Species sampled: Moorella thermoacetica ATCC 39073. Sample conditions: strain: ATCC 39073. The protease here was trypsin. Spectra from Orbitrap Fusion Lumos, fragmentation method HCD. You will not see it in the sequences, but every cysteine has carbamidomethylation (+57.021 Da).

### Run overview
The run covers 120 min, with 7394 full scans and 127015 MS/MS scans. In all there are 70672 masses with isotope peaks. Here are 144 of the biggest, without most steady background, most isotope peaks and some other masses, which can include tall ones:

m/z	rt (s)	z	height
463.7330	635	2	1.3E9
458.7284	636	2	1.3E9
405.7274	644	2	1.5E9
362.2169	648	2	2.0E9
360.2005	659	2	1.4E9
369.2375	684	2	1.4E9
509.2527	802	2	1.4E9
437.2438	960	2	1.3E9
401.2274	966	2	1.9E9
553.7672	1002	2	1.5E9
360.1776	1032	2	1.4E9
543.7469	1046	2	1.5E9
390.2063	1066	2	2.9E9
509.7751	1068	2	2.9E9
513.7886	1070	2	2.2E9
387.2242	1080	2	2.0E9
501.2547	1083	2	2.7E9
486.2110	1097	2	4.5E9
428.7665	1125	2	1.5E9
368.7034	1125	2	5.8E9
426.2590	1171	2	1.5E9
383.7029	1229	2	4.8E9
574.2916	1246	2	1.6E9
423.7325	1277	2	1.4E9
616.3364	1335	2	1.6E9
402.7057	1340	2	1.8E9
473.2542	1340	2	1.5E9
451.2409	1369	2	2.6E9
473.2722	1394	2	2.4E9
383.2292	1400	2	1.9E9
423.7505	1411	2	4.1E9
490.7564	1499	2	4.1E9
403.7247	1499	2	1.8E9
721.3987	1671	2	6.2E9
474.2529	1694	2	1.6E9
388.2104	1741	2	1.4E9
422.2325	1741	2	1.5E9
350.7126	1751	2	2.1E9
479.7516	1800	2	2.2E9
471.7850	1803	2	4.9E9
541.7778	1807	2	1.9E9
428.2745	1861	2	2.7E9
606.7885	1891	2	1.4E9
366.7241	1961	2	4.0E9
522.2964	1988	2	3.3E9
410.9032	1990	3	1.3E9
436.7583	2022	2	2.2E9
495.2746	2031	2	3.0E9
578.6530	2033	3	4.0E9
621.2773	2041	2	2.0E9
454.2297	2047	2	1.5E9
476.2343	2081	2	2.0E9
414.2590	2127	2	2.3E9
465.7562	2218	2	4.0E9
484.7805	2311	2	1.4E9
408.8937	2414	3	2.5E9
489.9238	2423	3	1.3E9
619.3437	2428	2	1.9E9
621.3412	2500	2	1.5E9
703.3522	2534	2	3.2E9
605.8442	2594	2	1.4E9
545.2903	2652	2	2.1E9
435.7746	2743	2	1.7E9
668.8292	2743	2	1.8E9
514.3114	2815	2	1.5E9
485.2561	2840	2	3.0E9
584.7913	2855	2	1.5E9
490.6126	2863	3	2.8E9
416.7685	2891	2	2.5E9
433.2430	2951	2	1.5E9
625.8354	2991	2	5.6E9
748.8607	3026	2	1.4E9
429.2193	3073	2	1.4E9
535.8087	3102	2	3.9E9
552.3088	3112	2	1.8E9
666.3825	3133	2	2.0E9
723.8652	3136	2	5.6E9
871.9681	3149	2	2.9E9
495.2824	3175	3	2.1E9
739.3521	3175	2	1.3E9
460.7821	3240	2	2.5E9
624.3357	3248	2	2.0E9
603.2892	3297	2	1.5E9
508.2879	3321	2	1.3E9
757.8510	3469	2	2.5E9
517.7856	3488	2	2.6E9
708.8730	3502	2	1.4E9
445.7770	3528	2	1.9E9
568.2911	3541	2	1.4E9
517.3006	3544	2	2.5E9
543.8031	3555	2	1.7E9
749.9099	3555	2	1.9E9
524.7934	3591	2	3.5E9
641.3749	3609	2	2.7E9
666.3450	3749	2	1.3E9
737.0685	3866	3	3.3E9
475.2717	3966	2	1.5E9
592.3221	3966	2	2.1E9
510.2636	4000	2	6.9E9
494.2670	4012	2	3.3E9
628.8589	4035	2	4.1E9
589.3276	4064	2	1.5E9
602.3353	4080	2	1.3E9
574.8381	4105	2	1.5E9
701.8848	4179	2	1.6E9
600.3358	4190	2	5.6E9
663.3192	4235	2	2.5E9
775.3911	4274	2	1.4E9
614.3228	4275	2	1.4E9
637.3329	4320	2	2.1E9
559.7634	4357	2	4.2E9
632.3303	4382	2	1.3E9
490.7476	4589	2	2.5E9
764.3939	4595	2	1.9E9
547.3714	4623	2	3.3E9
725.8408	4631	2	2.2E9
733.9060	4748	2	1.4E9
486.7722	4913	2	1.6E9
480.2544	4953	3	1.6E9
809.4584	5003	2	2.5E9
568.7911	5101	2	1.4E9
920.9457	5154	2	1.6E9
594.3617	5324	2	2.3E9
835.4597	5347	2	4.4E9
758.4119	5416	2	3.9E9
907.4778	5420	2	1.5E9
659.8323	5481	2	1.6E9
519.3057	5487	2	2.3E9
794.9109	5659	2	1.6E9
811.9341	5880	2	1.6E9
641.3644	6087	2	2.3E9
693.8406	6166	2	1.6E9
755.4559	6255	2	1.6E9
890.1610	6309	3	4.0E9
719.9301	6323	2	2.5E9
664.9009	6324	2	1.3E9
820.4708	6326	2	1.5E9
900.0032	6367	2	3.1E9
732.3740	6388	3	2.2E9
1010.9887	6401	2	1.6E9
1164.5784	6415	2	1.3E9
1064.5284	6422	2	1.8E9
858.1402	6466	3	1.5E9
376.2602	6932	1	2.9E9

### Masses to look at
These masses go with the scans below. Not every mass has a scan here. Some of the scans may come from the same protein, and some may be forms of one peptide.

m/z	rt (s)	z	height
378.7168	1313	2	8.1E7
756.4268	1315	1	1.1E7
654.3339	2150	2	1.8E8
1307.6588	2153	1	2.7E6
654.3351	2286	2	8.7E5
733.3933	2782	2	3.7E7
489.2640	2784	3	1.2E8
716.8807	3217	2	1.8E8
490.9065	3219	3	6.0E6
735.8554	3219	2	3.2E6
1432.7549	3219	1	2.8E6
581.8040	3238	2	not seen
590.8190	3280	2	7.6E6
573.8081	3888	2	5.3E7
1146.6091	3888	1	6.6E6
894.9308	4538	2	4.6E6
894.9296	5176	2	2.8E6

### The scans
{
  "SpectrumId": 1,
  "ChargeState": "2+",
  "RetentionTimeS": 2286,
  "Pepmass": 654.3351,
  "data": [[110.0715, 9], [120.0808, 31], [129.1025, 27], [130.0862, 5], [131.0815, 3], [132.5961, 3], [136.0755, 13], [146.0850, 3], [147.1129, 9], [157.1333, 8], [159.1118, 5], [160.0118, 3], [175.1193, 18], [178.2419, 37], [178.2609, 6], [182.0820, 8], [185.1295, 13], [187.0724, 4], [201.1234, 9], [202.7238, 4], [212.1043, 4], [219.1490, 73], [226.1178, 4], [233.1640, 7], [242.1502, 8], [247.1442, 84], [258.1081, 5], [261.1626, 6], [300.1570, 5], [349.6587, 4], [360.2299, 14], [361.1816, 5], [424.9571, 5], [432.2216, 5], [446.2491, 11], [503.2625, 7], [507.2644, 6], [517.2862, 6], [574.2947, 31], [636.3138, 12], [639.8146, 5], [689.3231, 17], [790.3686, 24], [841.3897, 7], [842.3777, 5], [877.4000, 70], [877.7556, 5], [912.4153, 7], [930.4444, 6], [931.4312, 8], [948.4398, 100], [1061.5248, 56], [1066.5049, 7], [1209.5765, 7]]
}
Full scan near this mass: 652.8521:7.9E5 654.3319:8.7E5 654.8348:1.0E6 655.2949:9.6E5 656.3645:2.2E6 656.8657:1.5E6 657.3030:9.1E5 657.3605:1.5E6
Candidate sequences: {"VFIASTDAAAGER": 0.99}
Source protein: Polyribonucleotide nucleotidyltransferase (pnp, Q2RJL9)
Assignments: 948.4398: y10, 247.1442: b2, 219.1490: a2, 877.4000: y9, 1061.5248: y11, 120.0808: immonium F, 574.2947: y6, 790.3686: y8, 175.1193: y1, 689.3231: y7, 360.2299: b3, 185.1295: int IA, 157.1333: int IA-CO, 503.2625: y5, 233.1640: int FI-CO, 261.1626: int FI, 432.2216: y4, 258.1081: int DAA, 361.1816: y3, 187.0724: int DA

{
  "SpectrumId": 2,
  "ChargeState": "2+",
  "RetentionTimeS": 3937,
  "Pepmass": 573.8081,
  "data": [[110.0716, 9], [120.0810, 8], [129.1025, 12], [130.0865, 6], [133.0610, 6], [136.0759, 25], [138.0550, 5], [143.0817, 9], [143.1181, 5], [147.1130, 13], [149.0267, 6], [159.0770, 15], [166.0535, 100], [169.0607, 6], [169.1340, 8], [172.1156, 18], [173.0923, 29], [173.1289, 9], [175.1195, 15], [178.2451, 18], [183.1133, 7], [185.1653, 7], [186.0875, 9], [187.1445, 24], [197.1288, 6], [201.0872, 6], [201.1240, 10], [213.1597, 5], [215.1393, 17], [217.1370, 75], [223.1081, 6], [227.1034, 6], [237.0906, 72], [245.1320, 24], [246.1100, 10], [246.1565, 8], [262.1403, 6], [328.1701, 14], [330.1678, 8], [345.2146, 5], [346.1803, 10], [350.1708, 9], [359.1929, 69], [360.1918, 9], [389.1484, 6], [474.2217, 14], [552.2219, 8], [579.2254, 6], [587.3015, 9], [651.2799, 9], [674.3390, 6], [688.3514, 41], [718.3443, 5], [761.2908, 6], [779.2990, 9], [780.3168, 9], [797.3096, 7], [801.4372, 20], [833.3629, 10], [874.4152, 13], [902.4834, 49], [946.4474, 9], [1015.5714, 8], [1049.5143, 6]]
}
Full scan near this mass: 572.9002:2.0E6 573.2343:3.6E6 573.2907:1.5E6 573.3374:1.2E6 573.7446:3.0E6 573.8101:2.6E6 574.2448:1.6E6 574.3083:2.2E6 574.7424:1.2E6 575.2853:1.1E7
Candidate sequences: {"MLTITIDPDK": 0.99}
Source protein: Polyribonucleotide nucleotidyltransferase (pnp, Q2RJL9)
Assignments: 217.1370: a2, 359.1929: y3, 902.4834: y8, 688.3514: y6, 245.1320: b2, 801.4372: y7, 474.2217: y4, 328.1701: b3-H2O, 147.1130: y1, 129.1025: y1-H2O, 346.1803: b3, 587.3015: y5, 330.1678: int TID, 1015.5714: y9, 262.1403: y2, 130.0865: y1-NH3

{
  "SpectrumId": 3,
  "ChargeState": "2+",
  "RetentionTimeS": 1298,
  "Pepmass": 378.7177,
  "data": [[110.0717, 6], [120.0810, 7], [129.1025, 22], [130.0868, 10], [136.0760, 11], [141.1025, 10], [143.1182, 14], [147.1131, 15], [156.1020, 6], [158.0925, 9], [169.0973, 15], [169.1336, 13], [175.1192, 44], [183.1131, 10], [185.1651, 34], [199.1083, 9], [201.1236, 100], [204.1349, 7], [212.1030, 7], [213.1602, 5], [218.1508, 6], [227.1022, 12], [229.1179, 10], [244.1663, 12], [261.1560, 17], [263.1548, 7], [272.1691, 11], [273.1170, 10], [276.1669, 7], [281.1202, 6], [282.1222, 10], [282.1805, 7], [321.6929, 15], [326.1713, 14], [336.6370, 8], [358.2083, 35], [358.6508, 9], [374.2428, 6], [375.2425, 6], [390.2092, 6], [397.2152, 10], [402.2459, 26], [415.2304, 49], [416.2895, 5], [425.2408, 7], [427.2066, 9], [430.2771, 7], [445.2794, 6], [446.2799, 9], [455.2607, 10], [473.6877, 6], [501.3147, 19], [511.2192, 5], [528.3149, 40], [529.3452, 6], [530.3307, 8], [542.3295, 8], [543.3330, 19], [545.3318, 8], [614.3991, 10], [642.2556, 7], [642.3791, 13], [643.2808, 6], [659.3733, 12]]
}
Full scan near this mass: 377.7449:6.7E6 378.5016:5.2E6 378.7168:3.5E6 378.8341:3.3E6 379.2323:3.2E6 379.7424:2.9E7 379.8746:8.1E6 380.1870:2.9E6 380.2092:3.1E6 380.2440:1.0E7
Candidate sequences: {"DIIGPGGK": 0.99}
Source protein: Polyribonucleotide nucleotidyltransferase (pnp, Q2RJL9)
Assignments: 201.1236: a2, 415.2304: y5, 528.3149: y6, 358.2083: y4, 129.1025: y1-H2O, 261.1560: y3, 147.1131: y1, 229.1179: b2, 130.0868: y1-NH3, 212.1030: int GPG, 204.1349: y2

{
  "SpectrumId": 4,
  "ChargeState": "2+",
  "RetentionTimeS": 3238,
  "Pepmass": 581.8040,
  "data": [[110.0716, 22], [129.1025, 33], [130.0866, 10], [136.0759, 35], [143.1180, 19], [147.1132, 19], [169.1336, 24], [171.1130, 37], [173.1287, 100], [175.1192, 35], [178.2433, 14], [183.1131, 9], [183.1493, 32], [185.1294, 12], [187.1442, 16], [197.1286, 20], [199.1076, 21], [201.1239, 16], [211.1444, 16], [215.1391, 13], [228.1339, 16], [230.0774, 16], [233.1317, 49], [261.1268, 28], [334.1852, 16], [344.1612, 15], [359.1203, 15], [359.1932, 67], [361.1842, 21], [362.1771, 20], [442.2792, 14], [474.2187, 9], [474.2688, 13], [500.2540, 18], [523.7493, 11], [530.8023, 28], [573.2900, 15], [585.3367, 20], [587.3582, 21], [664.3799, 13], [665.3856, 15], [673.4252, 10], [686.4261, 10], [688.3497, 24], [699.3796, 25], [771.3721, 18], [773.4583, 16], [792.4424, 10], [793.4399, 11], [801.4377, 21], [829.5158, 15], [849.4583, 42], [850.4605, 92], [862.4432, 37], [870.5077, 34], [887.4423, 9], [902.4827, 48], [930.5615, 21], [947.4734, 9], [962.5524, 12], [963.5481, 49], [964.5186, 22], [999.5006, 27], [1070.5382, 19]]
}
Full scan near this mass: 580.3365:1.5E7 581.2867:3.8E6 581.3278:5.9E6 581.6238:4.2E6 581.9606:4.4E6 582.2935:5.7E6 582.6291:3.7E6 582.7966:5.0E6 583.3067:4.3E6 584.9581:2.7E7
Compared with scan 2, the neutral mass is about 15.99 Da heavier. Recurring here: that scan's y1, y3, y4, y6, y7 and y8. Shifted by that mass: scan 2's b2 to 261.1268, b3 to 362.1771.
Candidate sequences: {"M[Oxidation]LTITIDPDK": 0.99}
Source protein: Polyribonucleotide nucleotidyltransferase (pnp, Q2RJL9)
Assignments: 359.1932: y3, 233.1317: a2, 902.4827: y8, 129.1025: y1-H2O, 261.1268: b2, 688.3497: y6, 801.4377: y7, 197.1286: b2-CH4SO, 362.1771: b3, 147.1132: y1, 344.1612: b3-H2O, 573.2900: precursor-NH3²⁺, 130.0866: y1-NH3, 474.2187: y4
Probable second peptide in the scan: TVNDELAHYNPELAR, charge 3, m/z 581.29; its peaks: 175.1192: y1, 201.1239: b2, 585.3367: y5, 699.3796: y6, 862.4432: y7, 999.5006: y8, 1070.5382: y9

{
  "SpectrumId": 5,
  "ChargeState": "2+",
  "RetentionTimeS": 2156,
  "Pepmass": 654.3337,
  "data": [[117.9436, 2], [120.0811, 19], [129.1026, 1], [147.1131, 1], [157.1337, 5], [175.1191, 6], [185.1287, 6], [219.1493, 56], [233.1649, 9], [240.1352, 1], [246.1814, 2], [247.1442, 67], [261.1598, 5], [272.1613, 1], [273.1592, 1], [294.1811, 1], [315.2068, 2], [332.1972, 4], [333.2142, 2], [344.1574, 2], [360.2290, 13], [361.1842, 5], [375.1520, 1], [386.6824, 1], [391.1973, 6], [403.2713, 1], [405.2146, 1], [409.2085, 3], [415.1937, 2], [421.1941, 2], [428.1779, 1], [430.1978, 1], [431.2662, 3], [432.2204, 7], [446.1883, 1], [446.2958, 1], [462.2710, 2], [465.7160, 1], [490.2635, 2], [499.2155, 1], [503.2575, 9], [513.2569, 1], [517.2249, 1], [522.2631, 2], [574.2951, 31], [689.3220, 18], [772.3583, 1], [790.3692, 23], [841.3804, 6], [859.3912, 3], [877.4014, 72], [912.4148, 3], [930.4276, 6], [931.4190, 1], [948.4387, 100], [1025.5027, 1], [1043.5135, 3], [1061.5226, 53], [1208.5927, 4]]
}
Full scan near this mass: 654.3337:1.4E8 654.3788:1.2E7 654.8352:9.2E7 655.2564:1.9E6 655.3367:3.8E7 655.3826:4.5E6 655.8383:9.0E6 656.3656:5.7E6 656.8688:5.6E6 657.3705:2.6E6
The same precursor as scan 1, but 2 min earlier. The peaks in common include that scan's y4, y5, y6, y7, y8, y9, y10 and y11.
Candidate sequences: {"VFIASTDAAAGER": 0.99}
Source protein: Polyribonucleotide nucleotidyltransferase (pnp, Q2RJL9)
Assignments: 948.4387: y10, 877.4014: y9, 247.1442: b2, 219.1493: a2, 1061.5226: y11, 574.2951: y6, 790.3692: y8, 120.0811: immonium F, 689.3220: y7, 360.2290: b3, 233.1649: int FI-CO, 503.2575: y5, 432.2204: y4, 930.4276: y10-H2O, 175.1191: y1, 185.1287: int IA, 261.1598: int FI, 361.1842: y3, 157.1337: int IA-CO, 1208.5927: y12, 332.1972: int FIA, 859.3912: y9-H2O, 1043.5135: y11-H2O, 431.2662: b4, 415.1937: y4-NH3, 522.2631: y11-H2O²⁺, 344.1574: y3-NH3, 772.3583: y8-H2O, 272.1613: int IAS, 375.1520: int ASTD, 931.4190: y10-NH3, 465.7160: y10-H2O²⁺, 386.6824: y8-H2O²⁺, 403.2713: a4, 430.1978: y9-H2O²⁺

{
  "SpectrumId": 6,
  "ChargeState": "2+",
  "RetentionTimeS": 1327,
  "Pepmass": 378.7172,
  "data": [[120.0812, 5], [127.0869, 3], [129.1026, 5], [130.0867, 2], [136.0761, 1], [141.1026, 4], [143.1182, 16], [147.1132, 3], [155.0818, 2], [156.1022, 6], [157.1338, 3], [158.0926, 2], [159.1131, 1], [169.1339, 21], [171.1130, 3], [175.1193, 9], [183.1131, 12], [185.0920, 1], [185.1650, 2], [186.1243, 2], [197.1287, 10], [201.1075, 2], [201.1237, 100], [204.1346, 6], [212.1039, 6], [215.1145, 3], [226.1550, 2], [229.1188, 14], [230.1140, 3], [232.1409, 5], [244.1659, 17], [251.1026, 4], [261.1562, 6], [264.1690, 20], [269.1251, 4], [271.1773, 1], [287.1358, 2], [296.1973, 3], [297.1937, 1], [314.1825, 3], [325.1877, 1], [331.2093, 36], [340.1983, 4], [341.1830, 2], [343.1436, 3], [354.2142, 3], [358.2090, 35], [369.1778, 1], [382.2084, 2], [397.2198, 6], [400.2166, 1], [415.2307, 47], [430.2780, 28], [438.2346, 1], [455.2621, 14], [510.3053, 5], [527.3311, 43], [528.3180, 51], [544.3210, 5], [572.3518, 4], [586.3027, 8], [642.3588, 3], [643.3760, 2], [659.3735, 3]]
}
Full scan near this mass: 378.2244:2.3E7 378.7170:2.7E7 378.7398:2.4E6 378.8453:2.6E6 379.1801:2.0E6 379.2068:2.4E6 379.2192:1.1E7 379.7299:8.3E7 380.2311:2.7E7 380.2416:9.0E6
The same precursor as scan 3 and at about the same time. Recurring here: scan 3's b2, y1, y2, y3, y4, y5 and y6.
Candidate sequences: {"DIIGPGGK": 0.99}
Source protein: Polyribonucleotide nucleotidyltransferase (pnp, Q2RJL9)
Assignments: 201.1237: a2, 528.3180: y6, 415.2307: y5, 358.2090: y4, 143.1182: int IG-CO, 229.1188: b2, 204.1346: y2, 212.1039: int GPG, 261.1562: y3, 129.1026: y1-H2O, 340.1983: y4-H2O, 269.1251: int GPGG, 171.1130: int IG, 147.1132: y1, 127.0869: int GP-CO, 155.0818: int GP, 341.1830: y4-NH3, 186.1243: y2-H2O, 130.0867: y1-NH3, 325.1877: int IGPG
Probable second peptide in the scan: LDPVVGR, charge 2, m/z 378.22; its peaks: 175.1193: y1, 232.1409: y2, 331.2093: y3, 430.2780: y4, 527.3311: y5, 642.3588: y6

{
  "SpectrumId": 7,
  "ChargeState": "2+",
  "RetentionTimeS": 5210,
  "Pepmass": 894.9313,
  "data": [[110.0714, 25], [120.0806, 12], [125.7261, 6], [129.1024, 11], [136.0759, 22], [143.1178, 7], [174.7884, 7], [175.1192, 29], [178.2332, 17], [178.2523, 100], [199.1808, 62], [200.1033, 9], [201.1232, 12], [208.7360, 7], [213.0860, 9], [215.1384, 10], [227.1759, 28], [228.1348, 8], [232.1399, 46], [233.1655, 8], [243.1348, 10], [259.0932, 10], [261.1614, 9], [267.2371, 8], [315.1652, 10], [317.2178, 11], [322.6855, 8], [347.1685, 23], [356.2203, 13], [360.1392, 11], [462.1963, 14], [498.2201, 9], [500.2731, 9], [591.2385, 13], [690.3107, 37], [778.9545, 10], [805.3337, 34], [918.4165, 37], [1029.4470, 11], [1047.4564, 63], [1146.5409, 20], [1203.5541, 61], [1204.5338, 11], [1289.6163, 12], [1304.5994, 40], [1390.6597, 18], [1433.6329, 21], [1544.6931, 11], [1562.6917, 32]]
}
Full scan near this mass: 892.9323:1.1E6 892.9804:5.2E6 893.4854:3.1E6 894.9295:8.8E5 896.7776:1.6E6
Candidate sequences: {"IIEETGVEIDVEDDGR": 0.99}
Source protein: Polyribonucleotide nucleotidyltransferase (pnp, Q2RJL9)
Assignments: 1047.4564: y9, 199.1808: a2, 1203.5541: y11, 232.1399: y2, 1304.5994: y12, 918.4165: y8, 690.3107: y6, 805.3337: y7, 1562.6917: y14, 175.1192: y1, 227.1759: b2, 347.1685: y3, 1433.6329: y13, 1146.5409: y10, 462.1963: y4, 356.2203: b3, 591.2385: y5, 1544.6931: y14-H2O, 360.1392: int EET, 1029.4470: y9-H2O, 243.1348: int IE, 259.0932: int EE, 215.1384: int IE-CO

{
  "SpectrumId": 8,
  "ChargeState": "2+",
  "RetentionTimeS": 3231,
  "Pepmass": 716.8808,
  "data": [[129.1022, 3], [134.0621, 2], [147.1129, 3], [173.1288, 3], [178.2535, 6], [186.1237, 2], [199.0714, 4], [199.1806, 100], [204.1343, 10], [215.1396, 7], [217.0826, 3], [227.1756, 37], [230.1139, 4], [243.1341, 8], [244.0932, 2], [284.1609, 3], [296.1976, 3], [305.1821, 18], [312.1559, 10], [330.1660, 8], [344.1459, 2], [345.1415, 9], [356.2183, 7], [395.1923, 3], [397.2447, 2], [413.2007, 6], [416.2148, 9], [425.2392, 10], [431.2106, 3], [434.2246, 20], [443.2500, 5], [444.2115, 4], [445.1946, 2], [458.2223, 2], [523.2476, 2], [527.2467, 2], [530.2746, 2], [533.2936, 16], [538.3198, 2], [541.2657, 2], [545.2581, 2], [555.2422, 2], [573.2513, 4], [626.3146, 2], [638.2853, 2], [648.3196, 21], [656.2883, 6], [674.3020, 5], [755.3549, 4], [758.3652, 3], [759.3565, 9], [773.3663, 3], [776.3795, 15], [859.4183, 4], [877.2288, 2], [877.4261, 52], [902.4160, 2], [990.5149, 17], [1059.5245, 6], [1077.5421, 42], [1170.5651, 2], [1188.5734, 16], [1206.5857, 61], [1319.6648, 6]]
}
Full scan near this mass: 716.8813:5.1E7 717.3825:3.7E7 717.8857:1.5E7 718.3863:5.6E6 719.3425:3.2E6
Candidate sequences: {"IIESLTQDVETGK": 0.99}
Source protein: Polyribonucleotide nucleotidyltransferase (pnp, Q2RJL9)
Assignments: 199.1806: a2, 1206.5857: y11, 877.4261: y8, 1077.5421: y10, 227.1756: b2, 648.3196: y6, 434.2246: y4, 305.1821: y3, 990.5149: y9, 1188.5734: y11-H2O, 533.2936: y5, 776.3795: y7, 312.1559: int IES-H2O, 425.2392: b4-H2O, 204.1343: y2, 759.3565: y7-NH3, 345.1415: int TQD, 416.2148: y4-H2O, 243.1341: int IE, 330.1660: int IES, 215.1396: int LT, 356.2183: b3, 1319.6648: y12, 1059.5245: y10-H2O, 443.2500: b4, 230.1139: int TQ, 859.4183: y8-H2O, 199.0714: int ES-H2O, 444.2115: int TQDV, 758.3652: y7-H2O, 217.0826: int ES, 129.1022: y1-H2O, 431.2106: int ESLT, 147.1129: y1, 186.1237: y2-H2O, 530.2746: y10-H2O²⁺, 458.2223: int LTQD, 344.1459: int DVE, 445.1946: int DVET, 244.0932: int QD, 538.3198: b5-H2O

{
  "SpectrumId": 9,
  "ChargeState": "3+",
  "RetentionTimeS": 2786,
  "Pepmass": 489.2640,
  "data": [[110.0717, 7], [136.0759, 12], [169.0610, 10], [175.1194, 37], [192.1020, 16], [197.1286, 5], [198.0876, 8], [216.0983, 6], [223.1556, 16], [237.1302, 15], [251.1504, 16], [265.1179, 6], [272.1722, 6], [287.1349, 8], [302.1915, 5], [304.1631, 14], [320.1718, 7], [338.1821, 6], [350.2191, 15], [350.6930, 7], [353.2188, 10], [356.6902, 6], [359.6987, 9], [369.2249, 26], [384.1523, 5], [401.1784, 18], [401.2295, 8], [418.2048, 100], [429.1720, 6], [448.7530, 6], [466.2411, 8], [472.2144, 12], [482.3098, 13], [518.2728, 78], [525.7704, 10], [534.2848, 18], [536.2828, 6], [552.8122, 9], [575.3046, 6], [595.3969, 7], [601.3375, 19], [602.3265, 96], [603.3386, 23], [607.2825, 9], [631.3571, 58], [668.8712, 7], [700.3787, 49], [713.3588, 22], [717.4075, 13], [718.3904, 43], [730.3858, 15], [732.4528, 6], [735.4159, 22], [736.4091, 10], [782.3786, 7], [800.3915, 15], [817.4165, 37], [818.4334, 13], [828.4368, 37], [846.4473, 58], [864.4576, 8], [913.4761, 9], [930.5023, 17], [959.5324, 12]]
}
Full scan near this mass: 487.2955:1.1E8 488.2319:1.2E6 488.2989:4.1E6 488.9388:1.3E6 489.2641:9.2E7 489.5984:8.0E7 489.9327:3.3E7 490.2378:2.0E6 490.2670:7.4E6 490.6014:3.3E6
Candidate sequences: {"EGLVHISQLANER": 0.99}
Source protein: Polyribonucleotide nucleotidyltransferase (pnp, Q2RJL9)
Assignments: 418.2048: y3, 602.3265: y5, 518.2728: b5-H2O, 846.4473: b8-H2O, 631.3571: b6-H2O, 718.3904: b7-H2O, 175.1194: y1, 817.4165: y7, 713.3588: y6-NH3, 401.1784: y3-NH3, 534.2848: y9²⁺, 930.5023: y8, 223.1556: int HI-CO, 251.1504: int HI, 800.3915: y7-NH3, 730.3858: y6, 350.2191: int LVH, 304.1631: y2, 959.5324: b9-H2O, 472.2144: y4-NH3, 169.0610: b2-H2O, 525.7704: y9-NH3²⁺, 913.4761: y8-NH3, 359.6987: b7-H2O²⁺, 198.0876: int SQ-H2O, 864.4576: b8, 287.1349: y2-NH3, 466.2411: int HISQ, 320.1718: int HIS-H2O, 110.0717: immonium H, 668.8712: y12²⁺, 536.2828: b5, 575.3046: y10-NH3²⁺, 356.6902: y6-H2O²⁺, 216.0983: int SQ, 338.1821: int HIS
Probable second peptide in the scan: YTPGLSDHIIPPR, charge 3, m/z 489.26; its peaks: 265.1179: b2, 272.1722: y2, 369.2249: y3, 482.3098: y4, 595.3969: y5, 732.4528: y6

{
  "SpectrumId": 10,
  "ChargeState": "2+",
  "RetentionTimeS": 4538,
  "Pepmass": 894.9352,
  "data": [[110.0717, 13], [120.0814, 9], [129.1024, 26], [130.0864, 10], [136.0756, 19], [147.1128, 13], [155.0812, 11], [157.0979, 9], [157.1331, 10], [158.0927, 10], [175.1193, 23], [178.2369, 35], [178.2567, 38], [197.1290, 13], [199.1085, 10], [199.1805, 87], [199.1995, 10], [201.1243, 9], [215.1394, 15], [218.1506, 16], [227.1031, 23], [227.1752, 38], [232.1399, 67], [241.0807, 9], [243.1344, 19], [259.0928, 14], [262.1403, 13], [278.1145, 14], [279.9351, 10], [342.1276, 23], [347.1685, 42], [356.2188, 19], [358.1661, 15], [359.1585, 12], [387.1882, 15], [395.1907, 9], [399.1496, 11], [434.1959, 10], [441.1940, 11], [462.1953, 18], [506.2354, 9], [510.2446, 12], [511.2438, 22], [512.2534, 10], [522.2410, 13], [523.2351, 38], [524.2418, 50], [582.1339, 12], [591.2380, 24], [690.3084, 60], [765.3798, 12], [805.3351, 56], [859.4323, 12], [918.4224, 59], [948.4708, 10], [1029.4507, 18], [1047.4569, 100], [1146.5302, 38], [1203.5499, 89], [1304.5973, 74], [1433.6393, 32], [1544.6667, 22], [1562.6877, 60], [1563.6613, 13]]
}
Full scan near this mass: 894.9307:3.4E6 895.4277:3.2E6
Same precursor as scan 7, but 11 min earlier. The peaks in common include scan 7's y7, y8, y9, y10, y11, y12, y13 and y14.
Candidate sequences: {"IIEETGVEIDVEDDGR": 0.90}
Source protein: Polyribonucleotide nucleotidyltransferase (pnp, Q2RJL9)
Assignments: 1047.4569: y9, 1203.5499: y11, 199.1805: a2, 1304.5973: y12, 232.1399: y2, 690.3084: y6, 1562.6877: y14, 918.4224: y8, 805.3351: y7, 347.1685: y3, 227.1752: b2, 1146.5302: y10, 1433.6393: y13, 129.1024: int GV-CO, 591.2380: y5, 175.1193: y1, 1544.6667: y14-H2O, 356.2188: b3, 243.1344: int IE, 462.1953: y4, 1029.4507: y9-H2O, 387.1882: int ETGV, 215.1394: int IE-CO, 259.0928: int EE, 158.0927: y1-NH3, 241.0807: int EE-H2O, 157.0979: int GV

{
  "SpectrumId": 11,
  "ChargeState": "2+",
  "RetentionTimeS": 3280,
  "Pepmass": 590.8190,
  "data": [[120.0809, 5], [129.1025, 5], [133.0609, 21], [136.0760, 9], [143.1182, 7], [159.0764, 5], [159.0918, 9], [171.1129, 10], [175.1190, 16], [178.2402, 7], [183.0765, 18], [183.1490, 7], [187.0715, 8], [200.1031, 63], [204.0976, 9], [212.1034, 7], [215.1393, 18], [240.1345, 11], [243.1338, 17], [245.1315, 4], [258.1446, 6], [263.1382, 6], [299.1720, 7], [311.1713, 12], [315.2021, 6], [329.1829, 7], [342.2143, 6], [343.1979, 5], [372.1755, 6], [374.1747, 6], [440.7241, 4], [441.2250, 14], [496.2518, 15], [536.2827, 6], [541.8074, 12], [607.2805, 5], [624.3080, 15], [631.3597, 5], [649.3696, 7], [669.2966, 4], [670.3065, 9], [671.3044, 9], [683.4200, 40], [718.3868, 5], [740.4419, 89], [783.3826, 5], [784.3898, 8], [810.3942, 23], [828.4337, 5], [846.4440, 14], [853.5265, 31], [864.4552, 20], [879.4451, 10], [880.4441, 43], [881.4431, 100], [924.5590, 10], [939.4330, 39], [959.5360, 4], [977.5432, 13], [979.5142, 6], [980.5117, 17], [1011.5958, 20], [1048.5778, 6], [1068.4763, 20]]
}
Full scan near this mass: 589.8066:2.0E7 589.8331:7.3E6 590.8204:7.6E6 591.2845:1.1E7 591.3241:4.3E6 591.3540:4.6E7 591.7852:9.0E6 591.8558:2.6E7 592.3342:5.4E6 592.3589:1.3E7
Relative to scan 9, this peptide measures about 285.15 Da lighter. Recurring here: that scan's b5 and b8. Moved by the same mass: scan 9's y3 to 133.0609 (y1 here).
Candidate sequences: {"EGLVHISQLAN": 0.90}
Source protein: Polyribonucleotide nucleotidyltransferase (pnp, Q2RJL9)
Assignments: 133.0609: y1, 864.4552: b8, 846.4440: b8-H2O, 977.5432: b9, 204.0976: y2, 187.0715: b2, 649.3696: b6, 299.1720: y3-H2O, 536.2827: b5, 1048.5778: b10, 159.0764: a2, 631.3597: b6-H2O, 718.3868: b7-H2O, 959.5360: b9-H2O

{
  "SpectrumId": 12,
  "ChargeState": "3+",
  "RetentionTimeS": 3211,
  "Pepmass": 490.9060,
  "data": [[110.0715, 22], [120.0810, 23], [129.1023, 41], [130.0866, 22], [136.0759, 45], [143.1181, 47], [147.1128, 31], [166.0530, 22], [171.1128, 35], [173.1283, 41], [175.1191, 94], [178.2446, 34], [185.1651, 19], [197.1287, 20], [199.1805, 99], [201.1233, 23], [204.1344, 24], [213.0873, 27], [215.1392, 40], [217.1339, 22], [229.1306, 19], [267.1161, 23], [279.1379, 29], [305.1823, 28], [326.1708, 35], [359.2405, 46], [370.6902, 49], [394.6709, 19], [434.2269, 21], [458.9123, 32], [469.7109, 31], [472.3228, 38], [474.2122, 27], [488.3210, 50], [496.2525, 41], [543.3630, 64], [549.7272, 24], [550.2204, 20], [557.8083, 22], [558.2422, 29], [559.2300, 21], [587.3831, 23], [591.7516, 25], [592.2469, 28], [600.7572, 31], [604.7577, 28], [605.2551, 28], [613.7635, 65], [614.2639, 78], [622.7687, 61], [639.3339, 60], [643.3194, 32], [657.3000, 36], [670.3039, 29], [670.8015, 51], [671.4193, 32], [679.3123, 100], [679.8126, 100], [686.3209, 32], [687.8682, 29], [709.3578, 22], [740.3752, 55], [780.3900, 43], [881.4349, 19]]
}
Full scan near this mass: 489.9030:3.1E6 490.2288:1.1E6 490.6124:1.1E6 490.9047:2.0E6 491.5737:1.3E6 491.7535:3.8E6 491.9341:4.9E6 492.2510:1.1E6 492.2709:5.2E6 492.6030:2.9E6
Compared with scan 8, the neutral mass is about 37.95 Da heavier. The peaks in common include scan 8's y1, y2, y3 and y4.
Candidate sequences: {"IIESLTQDVETGK and a calcium ion in place of two protons (+37.947 Da), position not fixed by the fragments": 0.90}
Source protein: Polyribonucleotide nucleotidyltransferase (pnp, Q2RJL9)
Assignments: 679.8126: y12²⁺+i, 679.3123: y12²⁺, 199.1805: a2, 614.2639: y11-H2O²⁺+i, 613.7635: y11-H2O²⁺, 622.7687: y11²⁺, 670.8015: y12-NH3²⁺, 129.1023: y1-H2O, 147.1128: y1, 670.3039: y12-H2O²⁺, 305.1823: y3, 204.1344: y2, 130.0866: y1-NH3, 434.2269: y4

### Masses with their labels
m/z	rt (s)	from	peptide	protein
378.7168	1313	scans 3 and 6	DIIGPGGK	pnp
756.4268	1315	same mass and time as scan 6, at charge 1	DIIGPGGK	pnp
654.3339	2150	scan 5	VFIASTDAAAGER	pnp
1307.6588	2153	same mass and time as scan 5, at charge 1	VFIASTDAAAGER	pnp
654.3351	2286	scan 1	VFIASTDAAAGER	pnp
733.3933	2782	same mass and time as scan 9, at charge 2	EGLVHISQLANER	pnp
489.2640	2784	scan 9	EGLVHISQLANER	pnp
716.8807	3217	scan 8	IIESLTQDVETGK	pnp
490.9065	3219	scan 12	IIESLTQDVETGK with a calcium ion in place of two protons (+37.947 Da) (unlocalised)	pnp
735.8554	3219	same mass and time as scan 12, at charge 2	IIESLTQDVETGK, carrying a calcium ion in place of two protons (+37.947 Da) at an undetermined site	pnp
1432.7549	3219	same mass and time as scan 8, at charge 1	IIESLTQDVETGK	pnp
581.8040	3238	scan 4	M[Oxidation]LTITIDPDK	pnp
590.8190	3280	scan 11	EGLVHISQLAN	pnp
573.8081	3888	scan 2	MLTITIDPDK	pnp
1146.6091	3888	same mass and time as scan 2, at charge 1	MLTITIDPDK	pnp
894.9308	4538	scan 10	IIEETGVEIDVEDDGR	pnp
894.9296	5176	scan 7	IIEETGVEIDVEDDGR	pnp

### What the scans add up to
- Scans 1, 2, 3, 4, 5, 6, 7, 8, 9, 10, 11 and 12: 7 peptides of Polyribonucleotide nucleotidyltransferase (pnp, Q2RJL9). These scans cover residues 571-580, 583-590, 595-623, 627-639 and 668-680 of its 747 residues.